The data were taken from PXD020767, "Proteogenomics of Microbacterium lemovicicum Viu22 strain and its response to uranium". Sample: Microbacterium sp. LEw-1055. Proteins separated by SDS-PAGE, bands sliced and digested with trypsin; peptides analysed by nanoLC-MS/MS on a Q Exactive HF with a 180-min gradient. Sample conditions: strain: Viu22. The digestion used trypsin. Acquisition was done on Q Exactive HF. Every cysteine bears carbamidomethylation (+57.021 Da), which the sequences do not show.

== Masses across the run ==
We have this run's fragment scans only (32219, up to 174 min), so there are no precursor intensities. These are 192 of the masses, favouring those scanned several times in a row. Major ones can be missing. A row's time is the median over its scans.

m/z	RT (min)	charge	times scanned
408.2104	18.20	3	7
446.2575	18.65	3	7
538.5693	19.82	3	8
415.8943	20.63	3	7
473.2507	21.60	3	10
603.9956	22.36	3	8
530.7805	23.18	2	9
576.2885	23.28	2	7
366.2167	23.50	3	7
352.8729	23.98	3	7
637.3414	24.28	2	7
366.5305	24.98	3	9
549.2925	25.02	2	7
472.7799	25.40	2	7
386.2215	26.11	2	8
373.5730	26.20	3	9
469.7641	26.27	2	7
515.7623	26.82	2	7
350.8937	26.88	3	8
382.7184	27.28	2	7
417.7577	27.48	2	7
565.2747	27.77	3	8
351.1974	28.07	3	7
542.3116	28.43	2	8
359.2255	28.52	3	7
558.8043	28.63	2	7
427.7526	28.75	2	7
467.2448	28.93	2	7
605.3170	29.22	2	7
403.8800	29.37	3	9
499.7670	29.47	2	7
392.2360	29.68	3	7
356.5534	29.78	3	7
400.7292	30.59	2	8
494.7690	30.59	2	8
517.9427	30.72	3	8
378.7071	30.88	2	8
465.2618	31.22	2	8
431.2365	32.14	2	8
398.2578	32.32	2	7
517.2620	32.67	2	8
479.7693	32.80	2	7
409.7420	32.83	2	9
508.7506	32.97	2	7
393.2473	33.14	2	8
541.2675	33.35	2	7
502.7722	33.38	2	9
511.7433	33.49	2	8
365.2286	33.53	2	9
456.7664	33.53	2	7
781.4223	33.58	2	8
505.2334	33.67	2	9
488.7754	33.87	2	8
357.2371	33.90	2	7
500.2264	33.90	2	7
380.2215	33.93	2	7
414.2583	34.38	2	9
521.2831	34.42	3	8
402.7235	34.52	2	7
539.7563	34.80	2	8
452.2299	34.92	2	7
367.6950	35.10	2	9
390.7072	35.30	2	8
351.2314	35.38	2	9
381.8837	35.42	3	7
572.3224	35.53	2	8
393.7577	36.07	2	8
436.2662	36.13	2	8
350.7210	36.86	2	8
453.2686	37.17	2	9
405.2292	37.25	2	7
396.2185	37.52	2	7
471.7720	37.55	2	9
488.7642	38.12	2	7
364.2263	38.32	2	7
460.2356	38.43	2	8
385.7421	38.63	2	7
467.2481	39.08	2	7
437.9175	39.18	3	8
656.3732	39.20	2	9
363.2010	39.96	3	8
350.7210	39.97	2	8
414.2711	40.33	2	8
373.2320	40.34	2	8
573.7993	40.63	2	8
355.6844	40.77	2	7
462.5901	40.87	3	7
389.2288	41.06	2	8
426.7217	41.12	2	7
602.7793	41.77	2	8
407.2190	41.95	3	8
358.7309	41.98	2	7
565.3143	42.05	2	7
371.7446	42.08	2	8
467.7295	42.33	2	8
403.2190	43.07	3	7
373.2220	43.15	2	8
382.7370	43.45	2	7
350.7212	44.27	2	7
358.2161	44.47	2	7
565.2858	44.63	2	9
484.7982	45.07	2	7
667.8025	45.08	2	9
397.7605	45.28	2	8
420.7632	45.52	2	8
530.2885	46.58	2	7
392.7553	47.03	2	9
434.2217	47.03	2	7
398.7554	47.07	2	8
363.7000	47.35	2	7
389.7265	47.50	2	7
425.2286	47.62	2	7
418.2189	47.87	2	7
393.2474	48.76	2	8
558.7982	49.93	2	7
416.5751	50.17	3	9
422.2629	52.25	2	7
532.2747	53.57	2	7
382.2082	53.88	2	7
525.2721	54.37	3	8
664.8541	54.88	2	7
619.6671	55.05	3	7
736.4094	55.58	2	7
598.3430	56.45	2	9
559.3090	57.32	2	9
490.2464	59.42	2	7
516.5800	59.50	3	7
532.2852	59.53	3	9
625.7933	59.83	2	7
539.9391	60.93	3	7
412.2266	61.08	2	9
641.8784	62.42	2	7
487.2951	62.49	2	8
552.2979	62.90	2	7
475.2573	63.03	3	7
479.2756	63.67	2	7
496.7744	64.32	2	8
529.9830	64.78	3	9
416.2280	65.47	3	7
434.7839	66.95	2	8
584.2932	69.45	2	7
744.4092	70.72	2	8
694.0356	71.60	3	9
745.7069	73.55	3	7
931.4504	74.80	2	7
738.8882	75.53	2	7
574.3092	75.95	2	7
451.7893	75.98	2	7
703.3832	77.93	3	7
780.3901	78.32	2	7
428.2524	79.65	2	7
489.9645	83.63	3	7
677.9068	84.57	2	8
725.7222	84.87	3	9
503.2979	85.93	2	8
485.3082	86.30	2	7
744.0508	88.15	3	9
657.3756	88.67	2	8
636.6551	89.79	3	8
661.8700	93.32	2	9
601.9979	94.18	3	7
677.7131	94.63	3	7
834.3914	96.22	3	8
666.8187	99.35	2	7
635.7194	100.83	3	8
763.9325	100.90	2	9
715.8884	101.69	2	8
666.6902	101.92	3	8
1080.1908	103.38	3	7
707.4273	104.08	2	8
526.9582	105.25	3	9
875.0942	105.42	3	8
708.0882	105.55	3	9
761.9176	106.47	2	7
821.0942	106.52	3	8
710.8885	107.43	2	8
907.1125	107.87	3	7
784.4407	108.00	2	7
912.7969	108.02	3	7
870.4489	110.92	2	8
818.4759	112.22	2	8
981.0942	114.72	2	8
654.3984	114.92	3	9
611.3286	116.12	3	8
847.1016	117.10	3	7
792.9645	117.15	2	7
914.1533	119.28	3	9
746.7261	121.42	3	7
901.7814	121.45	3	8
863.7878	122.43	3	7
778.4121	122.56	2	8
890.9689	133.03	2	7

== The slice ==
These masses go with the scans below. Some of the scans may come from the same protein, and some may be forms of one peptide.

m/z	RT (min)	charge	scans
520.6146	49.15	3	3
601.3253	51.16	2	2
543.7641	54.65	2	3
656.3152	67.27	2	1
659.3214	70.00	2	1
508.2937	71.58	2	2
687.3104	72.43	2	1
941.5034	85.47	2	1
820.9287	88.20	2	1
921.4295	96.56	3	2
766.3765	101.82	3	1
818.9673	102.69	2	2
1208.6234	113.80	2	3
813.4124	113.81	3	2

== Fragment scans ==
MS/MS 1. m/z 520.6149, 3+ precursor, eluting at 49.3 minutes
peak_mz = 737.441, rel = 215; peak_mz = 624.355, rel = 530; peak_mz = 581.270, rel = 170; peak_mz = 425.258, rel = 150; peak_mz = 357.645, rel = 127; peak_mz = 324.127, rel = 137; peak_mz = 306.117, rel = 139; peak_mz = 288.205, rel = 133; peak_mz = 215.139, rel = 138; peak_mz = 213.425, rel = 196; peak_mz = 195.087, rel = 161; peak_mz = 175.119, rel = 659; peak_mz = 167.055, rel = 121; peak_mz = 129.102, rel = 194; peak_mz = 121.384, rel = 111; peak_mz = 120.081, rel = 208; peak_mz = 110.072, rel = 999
Ions assigned:
175.119 → y1
288.205 → y2
425.258 → y3
624.355 → y5
737.441 → y6
195.087 → b2
324.127 → b3
581.270 → b6
306.117 → b3-H2O
110.072 → Imm-H
Possible sequences:
1) HGEVTGLELAQHIR	secure

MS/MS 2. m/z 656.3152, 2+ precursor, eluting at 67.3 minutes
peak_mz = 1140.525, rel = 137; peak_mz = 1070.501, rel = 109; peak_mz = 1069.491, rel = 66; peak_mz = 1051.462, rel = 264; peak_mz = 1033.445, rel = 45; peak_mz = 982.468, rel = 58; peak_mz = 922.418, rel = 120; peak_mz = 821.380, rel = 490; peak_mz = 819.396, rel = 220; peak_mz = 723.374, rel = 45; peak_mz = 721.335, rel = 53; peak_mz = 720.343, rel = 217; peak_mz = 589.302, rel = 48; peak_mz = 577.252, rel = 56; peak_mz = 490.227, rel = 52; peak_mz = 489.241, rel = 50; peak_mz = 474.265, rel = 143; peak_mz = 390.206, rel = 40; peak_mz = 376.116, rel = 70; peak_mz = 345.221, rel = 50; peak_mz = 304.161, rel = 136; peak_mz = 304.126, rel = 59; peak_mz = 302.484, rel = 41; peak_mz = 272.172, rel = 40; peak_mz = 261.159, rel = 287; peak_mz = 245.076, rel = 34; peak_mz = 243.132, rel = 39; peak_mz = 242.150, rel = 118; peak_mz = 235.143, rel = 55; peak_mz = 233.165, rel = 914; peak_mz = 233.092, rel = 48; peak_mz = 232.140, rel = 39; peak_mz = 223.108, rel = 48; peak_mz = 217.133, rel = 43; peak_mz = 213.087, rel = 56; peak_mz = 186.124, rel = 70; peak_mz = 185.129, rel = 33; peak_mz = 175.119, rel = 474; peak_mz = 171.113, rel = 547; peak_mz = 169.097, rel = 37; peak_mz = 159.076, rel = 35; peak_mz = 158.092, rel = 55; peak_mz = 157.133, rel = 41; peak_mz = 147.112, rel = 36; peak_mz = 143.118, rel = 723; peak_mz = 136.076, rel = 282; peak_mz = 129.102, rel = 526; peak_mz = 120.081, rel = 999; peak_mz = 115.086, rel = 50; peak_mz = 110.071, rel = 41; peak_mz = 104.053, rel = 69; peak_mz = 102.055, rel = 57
Ions assigned:
175.119 → y1
304.161 → y2
490.227 → y4
577.252 → y5
821.380 → y7
922.418 → y8
1051.462 → y9
261.159 → b2
390.206 → b3
158.092 → y1-NH3
1033.445 → y9-H2O
233.165 → a2
243.132 → int. IE
102.055 → Imm-E
120.081 → Imm-F
Possible sequences:
1) FIETPFSGEER	secure
Probably mixed in: AVASYVMDEVAR/2 at m/z 655.82, with b2 171.113, b3 242.150, y3 345.221, y4 474.265, y8 982.468, y9 1069.491

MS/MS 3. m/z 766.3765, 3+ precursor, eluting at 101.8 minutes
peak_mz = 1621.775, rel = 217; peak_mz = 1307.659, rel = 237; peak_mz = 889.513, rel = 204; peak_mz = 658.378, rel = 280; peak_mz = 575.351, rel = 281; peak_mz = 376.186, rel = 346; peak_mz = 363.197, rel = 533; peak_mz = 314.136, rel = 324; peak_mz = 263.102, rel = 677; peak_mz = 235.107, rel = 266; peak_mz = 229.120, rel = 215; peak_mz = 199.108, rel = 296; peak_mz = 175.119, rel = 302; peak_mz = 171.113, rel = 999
Ions assigned:
175.119 → y1
363.197 → y3
575.351 → y5
1307.659 → y11
171.113 → b2
199.108 → int. PT
229.120 → int. DL
235.107 → int. FD-CO
263.102 → int. FD
314.136 → int. PTD
376.186 → int. FDL
Possible sequences:
1) AVFDLMPTDTSDDWKVISTR	probable

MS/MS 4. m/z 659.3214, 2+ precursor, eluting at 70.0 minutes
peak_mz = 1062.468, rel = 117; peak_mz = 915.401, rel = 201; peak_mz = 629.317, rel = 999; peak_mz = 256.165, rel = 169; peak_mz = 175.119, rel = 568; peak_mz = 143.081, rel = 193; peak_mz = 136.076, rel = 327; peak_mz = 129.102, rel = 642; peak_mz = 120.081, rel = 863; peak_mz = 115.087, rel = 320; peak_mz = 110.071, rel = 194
Ions assigned:
175.119 → y1
629.317 → y5
915.401 → y8
1062.468 → y9
143.081 → b2
256.165 → b3
115.087 → a2
120.081 → Imm-F
Possible sequences:
1) AAIFGNDPNWGR	probable

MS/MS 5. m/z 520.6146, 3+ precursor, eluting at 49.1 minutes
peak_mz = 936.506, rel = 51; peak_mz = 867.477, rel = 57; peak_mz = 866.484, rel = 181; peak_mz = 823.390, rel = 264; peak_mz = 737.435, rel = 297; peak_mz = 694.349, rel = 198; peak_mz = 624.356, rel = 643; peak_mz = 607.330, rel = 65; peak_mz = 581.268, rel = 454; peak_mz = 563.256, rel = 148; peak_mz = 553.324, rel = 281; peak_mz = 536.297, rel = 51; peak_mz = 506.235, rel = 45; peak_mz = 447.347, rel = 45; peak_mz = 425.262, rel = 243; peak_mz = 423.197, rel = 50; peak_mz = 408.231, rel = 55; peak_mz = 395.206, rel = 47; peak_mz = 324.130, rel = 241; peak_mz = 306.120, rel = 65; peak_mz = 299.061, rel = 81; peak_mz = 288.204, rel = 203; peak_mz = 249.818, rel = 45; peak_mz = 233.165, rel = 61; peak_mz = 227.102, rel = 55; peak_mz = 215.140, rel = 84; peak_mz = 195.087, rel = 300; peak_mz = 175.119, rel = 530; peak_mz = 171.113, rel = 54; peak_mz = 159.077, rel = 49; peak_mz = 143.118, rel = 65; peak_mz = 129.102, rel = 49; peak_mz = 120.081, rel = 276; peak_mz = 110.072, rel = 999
The same precursor as scan 1 and at about the same time. The peaks in common include that scan's b2, b3, b6, y1, y2, y3, y5 and y6.
Ions assigned:
175.119 → y1
288.204 → y2
425.262 → y3
553.324 → y4
624.356 → y5
737.435 → y6
866.484 → y7
195.087 → b2
324.130 → b3
423.197 → b4
581.268 → b6
694.349 → b7
823.390 → b8
408.231 → y3-NH3
536.297 → y4-NH3
607.330 → y5-NH3
306.120 → b3-H2O
506.235 → b5-H2O
563.256 → b6-H2O
395.206 → a4
143.118 → int. GL-CO
159.077 → int. TG
171.113 → int. GL
110.072 → Imm-H
Possible sequences:
1) HGEVTGLELAQHIR	secure

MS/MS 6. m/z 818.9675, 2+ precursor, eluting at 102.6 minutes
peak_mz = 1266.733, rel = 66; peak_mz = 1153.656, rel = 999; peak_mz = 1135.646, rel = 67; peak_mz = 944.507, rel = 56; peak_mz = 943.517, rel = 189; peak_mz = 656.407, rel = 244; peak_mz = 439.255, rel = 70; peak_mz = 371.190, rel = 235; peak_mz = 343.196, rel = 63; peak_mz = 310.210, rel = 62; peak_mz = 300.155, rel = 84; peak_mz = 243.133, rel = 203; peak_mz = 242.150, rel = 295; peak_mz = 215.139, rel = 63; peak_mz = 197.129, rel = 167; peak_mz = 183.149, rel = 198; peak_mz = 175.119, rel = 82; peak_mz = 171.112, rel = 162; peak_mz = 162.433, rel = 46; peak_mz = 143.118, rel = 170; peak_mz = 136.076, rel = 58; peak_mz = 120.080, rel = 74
Ions assigned:
175.119 → y1
656.407 → y6
943.517 → y9
1153.656 → y11
1266.733 → y12
242.150 → b3
371.190 → b4
1135.646 → y11-H2O
343.196 → a4
143.118 → int. GL-CO
171.112 → int. GL
197.129 → int. LT-H2O
215.139 → int. LT
243.133 → int. LE
300.155 → int. GLE
Possible sequences:
1) AGLELPLGTEPLTIGR	probable

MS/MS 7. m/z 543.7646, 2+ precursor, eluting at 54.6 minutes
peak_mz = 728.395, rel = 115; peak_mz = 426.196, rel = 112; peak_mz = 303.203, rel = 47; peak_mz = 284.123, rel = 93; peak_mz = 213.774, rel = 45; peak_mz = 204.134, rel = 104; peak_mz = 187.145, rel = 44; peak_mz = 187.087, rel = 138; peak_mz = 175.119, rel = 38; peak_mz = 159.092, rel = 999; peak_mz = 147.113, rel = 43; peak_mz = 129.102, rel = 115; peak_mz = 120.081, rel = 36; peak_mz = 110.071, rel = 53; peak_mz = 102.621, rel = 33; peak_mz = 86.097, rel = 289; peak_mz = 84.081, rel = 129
Ions assigned:
147.113 → y1
204.134 → y2
303.203 → y3
728.395 → y8
129.102 → y1-H2O
284.123 → int. PAD
426.196 → int. PADAA
84.081 → Imm-K-NH3
159.092 → Imm-W
Possible sequences:
1) DGWPADAAVGK	probable

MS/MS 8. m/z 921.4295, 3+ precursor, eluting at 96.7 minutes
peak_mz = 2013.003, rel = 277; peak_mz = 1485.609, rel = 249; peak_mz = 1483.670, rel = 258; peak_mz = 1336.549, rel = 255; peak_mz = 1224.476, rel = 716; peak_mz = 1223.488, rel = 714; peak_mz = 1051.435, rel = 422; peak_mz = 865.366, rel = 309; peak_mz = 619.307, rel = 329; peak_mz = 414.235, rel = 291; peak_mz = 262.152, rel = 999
Ions assigned:
262.152 → y2
619.307 → y5
865.366 → y7
1051.435 → y9
1223.488 → y11
1336.549 → y12
414.235 → b4
Possible sequences:
1) GIKDVADSHVWAFLGDGEMDEVESR	probable

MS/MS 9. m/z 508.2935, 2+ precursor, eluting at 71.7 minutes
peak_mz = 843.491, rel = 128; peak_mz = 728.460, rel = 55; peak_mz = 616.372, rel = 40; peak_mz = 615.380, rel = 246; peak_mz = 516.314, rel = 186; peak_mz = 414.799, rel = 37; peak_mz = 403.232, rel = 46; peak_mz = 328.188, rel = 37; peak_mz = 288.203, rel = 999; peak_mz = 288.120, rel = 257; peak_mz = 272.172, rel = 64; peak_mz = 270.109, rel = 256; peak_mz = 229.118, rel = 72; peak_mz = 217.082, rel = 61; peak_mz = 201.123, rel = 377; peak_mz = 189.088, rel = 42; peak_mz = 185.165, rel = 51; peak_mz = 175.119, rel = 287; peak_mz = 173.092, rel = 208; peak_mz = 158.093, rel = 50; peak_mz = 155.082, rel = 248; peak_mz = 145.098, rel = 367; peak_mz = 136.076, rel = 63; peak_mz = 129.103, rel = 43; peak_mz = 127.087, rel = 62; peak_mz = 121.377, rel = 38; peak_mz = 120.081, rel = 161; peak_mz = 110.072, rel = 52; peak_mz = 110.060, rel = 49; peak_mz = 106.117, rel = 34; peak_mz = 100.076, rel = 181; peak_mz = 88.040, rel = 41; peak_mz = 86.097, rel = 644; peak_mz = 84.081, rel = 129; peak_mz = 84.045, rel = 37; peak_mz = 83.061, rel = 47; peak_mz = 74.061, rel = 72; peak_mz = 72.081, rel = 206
Ions assigned:
175.119 → y1
288.203 → y2
403.232 → y3
516.314 → y4
615.380 → y5
728.460 → y6
843.491 → y7
173.092 → b2
288.120 → b3
158.093 → y1-NH3
155.082 → b2-H2O
270.109 → b3-H2O
145.098 → a2
189.088 → int. TD-CO
201.123 → int. DL-CO
217.082 → int. TD
229.118 → int. DL
328.188 → int. DLV
72.081 → Imm-V
74.061 → Imm-T
86.097 → Imm-L/I
88.040 → Imm-D
Possible sequences:
1) ATDLVIDLR	probable
2) ATDLVLDLR	outside chance
I/L variants: identical fragment masses.

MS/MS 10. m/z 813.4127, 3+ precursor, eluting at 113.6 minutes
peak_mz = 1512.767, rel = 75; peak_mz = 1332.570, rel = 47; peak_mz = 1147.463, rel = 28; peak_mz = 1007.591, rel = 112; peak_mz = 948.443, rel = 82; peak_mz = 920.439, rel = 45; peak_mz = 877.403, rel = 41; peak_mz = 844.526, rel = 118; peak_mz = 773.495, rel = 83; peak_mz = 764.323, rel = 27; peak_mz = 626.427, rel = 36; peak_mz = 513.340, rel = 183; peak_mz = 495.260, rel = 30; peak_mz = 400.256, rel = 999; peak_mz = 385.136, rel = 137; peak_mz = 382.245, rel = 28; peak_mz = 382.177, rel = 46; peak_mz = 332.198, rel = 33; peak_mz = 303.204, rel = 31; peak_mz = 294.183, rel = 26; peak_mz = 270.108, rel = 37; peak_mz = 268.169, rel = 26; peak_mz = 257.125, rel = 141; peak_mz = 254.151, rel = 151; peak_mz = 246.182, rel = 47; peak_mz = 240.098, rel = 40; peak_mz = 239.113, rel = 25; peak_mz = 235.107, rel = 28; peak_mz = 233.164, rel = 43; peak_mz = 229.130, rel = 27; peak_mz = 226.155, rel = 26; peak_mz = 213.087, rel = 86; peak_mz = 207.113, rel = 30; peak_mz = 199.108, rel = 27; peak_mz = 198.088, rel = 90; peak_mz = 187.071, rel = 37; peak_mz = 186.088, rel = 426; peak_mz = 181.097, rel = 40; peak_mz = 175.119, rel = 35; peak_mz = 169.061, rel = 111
Ions assigned:
246.182 → y2
303.204 → y3
400.256 → y4
513.340 → y5
626.427 → y6
773.495 → y7
844.526 → y8
1007.591 → y9
186.088 → b2
257.125 → b3
764.323 → b8
877.403 → b9
948.443 → b10
1332.570 → b14
382.245 → y4-H2O
169.061 → b2-NH3
239.113 → b3-H2O
240.098 → b3-NH3
229.130 → a3
181.097 → int. TP-H2O
199.108 → int. TP
207.113 → int. YA-CO
213.087 → int. PD
235.107 → int. YA
254.151 → int. PGV
270.108 → int. PDG
332.198 → int. AFI
382.177 → int. YAF
385.136 → int. PDGD
495.260 → int. YAFI
Possible sequences:
1) NAAGETPTIAPDGDVYAFILPGVK with a sodium ion in place of a proton (+21.982 Da) (unlocalised)	probable

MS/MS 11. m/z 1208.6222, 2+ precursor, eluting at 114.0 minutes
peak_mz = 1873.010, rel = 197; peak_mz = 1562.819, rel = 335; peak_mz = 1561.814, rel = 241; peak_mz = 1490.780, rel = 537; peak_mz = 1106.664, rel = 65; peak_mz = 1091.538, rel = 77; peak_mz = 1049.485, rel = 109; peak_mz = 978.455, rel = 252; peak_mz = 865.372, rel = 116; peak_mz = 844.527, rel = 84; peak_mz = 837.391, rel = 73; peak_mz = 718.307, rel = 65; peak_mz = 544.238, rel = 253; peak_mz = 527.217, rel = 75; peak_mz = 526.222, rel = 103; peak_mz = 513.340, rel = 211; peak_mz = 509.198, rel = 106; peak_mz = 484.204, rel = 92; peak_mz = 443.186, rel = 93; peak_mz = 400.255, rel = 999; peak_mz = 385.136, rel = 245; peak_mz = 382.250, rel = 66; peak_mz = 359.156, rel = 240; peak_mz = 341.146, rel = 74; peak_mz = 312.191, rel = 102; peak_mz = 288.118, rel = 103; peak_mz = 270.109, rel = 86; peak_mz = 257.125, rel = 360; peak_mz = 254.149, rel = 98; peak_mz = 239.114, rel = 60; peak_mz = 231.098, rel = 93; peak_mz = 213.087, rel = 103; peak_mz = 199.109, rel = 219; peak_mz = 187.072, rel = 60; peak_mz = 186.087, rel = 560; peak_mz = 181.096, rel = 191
Compared with scan 10, the neutral mass is about 21.99 Da lighter. Shared peaks include that scan's b2, b3, y4, y5 and y8.
Ions assigned:
400.255 → y4
513.340 → y5
844.527 → y8
1106.664 → y10
1490.780 → y14
1561.814 → y15
1873.010 → y18
186.087 → b2
257.125 → b3
443.186 → b5
544.238 → b6
239.114 → b3-H2O
526.222 → b6-H2O
527.217 → b6-NH3
181.096 → int. TP-H2O
187.072 → int. GE
199.109 → int. TP
213.087 → int. PD
231.098 → int. ET
254.149 → int. PGV
270.109 → int. PDG
288.118 → int. GET
312.191 → int. PTI
341.146 → int. APDG
359.156 → int. AGET
385.136 → int. PDGD
484.204 → int. PDGDV
1562.819 → y15 13C
Possible sequences:
1) NAAGETPTIAPDGDVYAFILPGVK	probable

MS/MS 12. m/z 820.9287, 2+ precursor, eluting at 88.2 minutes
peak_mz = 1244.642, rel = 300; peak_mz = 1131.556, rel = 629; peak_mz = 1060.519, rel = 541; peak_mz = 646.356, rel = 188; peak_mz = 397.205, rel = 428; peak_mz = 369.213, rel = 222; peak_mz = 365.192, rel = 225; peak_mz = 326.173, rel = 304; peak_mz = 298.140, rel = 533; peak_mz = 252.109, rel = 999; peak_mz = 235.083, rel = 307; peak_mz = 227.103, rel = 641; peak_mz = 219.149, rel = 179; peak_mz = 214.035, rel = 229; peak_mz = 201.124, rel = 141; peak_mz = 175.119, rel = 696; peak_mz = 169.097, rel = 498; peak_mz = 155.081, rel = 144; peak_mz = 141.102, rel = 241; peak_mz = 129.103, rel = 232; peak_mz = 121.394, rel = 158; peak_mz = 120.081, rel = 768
Ions assigned:
175.119 → y1
646.356 → y6
1060.519 → y10
1131.556 → y11
1244.642 → y12
169.097 → b2
298.140 → b3
397.205 → b4
141.102 → a2
369.213 → a4
227.103 → int. PE
Possible sequences:
1) APEVLAGIEDASALER	probable

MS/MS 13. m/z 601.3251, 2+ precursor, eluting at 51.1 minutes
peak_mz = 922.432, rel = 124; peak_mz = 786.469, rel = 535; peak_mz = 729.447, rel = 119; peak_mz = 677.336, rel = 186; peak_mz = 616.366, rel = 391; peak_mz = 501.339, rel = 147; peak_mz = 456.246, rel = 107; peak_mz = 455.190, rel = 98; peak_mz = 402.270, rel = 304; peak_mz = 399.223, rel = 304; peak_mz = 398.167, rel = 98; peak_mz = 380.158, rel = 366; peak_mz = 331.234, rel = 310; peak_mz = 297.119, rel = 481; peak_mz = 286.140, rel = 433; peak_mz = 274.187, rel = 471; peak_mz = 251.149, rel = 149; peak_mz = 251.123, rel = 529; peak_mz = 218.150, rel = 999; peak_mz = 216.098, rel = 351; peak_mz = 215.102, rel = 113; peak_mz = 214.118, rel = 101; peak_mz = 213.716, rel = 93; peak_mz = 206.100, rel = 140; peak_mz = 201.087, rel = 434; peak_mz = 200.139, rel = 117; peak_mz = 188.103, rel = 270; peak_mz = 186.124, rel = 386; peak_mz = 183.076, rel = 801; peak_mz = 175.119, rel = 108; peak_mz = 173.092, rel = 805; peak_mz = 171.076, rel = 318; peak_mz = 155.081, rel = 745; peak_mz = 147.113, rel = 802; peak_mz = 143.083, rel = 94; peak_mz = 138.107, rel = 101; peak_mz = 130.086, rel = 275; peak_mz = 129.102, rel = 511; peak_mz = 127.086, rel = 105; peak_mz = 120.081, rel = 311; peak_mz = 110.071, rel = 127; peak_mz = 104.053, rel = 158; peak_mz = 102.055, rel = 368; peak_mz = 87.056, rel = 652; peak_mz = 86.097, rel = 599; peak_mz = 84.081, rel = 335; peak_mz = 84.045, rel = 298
Ions assigned:
147.113 → y1
218.150 → y2
331.234 → y3
402.270 → y4
501.339 → y5
616.366 → y6
729.447 → y7
786.469 → y8
201.087 → b2
129.102 → y1-H2O
130.086 → y1-NH3
200.139 → y2-H2O
183.076 → b2-H2O
297.119 → b3-H2O
398.167 → b4-H2O
455.190 → b5-H2O
102.055 → a1
173.092 → a2
188.103 → int. NT-CO
215.102 → int. DV
216.098 → int. NT
286.140 → int. GLD
399.223 → int. LDVA
84.045 → Imm-E-H2O
84.081 → Imm-K-NH3
86.097 → Imm-L/I
87.056 → Imm-N
Possible sequences:
1) EANTGLDVAIAK	secure

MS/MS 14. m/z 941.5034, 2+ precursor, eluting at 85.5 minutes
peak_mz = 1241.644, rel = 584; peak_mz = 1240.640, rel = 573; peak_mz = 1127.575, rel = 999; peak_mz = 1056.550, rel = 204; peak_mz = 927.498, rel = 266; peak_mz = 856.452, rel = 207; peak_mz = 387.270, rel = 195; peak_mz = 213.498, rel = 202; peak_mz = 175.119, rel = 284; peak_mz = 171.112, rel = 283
Ions assigned:
175.119 → y1
387.270 → y3
856.452 → y7
927.498 → y8
1056.550 → y9
1127.575 → y10
1240.640 → y11
171.112 → b2
1241.644 → y11 13C
Possible sequences:
1) AVLDGSVIAEAPQEDLVR	probable

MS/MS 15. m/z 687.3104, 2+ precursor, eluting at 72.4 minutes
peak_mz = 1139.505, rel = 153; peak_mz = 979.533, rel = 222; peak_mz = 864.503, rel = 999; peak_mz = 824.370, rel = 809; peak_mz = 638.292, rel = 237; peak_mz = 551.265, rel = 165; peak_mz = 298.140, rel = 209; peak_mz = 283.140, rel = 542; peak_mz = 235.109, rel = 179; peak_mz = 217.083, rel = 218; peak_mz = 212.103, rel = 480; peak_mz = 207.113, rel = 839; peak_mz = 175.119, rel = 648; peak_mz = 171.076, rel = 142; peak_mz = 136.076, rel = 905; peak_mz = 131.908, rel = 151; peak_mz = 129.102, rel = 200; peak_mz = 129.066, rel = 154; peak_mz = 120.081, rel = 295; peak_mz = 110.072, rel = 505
Ions assigned:
175.119 → y1
551.265 → y5
638.292 → y6
824.370 → y7
1139.505 → y10
235.109 → b2
207.113 → a2
217.083 → int. DT
136.076 → Imm-Y
Possible sequences:
1) AYDTVWSTMSGR	probable

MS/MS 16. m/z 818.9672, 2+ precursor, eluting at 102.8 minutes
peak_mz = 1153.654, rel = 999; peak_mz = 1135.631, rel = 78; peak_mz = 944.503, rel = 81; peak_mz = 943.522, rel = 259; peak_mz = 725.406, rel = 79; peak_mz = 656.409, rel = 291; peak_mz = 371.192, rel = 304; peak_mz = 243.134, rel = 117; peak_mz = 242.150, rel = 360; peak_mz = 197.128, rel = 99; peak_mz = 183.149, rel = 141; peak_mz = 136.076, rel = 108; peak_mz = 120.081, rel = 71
The same precursor as scan 6 and at about the same time. Recurring here: that scan's b3, b4, y6, y9 and y11.
Ions assigned:
656.409 → y6
943.522 → y9
1153.654 → y11
242.150 → b3
371.192 → b4
243.134 → int. LE
Possible sequences:
1) AGLELPLGTEPLTIGR	probable

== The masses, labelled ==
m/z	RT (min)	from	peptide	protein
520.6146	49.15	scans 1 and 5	HGEVTGLELAQHIR	-
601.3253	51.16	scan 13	EANTGLDVAIAK	-
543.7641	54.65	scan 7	DGWPADAAVGK	-
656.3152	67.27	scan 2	FIETPFSGEER	-
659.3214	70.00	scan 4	AAIFGNDPNWGR	argJ
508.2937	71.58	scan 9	ATDLVIDLR	argJ
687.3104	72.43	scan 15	AYDTVWSTMSGR	-
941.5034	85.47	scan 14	AVLDGSVIAEAPQEDLVR	-
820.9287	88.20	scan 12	APEVLAGIEDASALER	-
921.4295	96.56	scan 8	GIKDVADSHVWAFLGDGEMDEVESR	-
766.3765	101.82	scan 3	AVFDLMPTDTSDDWKVISTR	-
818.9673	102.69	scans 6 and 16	AGLELPLGTEPLTIGR	FHA domain-containing protein (A0A4Y3QLF4)
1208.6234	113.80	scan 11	NAAGETPTIAPDGDVYAFILPGVK	-
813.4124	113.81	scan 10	NAAGETPTIAPDGDVYAFILPGVK with a sodium ion in place of a proton (+21.982 Da); the site is not settled	-

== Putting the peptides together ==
- Scans 4 and 9: 2 peptides of Arginine biosynthesis bifunctional protein ArgJ (argJ, A0A2T7WXK8, Microbacterium testaceum). These scans cover residues 295-306 and 351-359 of its 385 residues.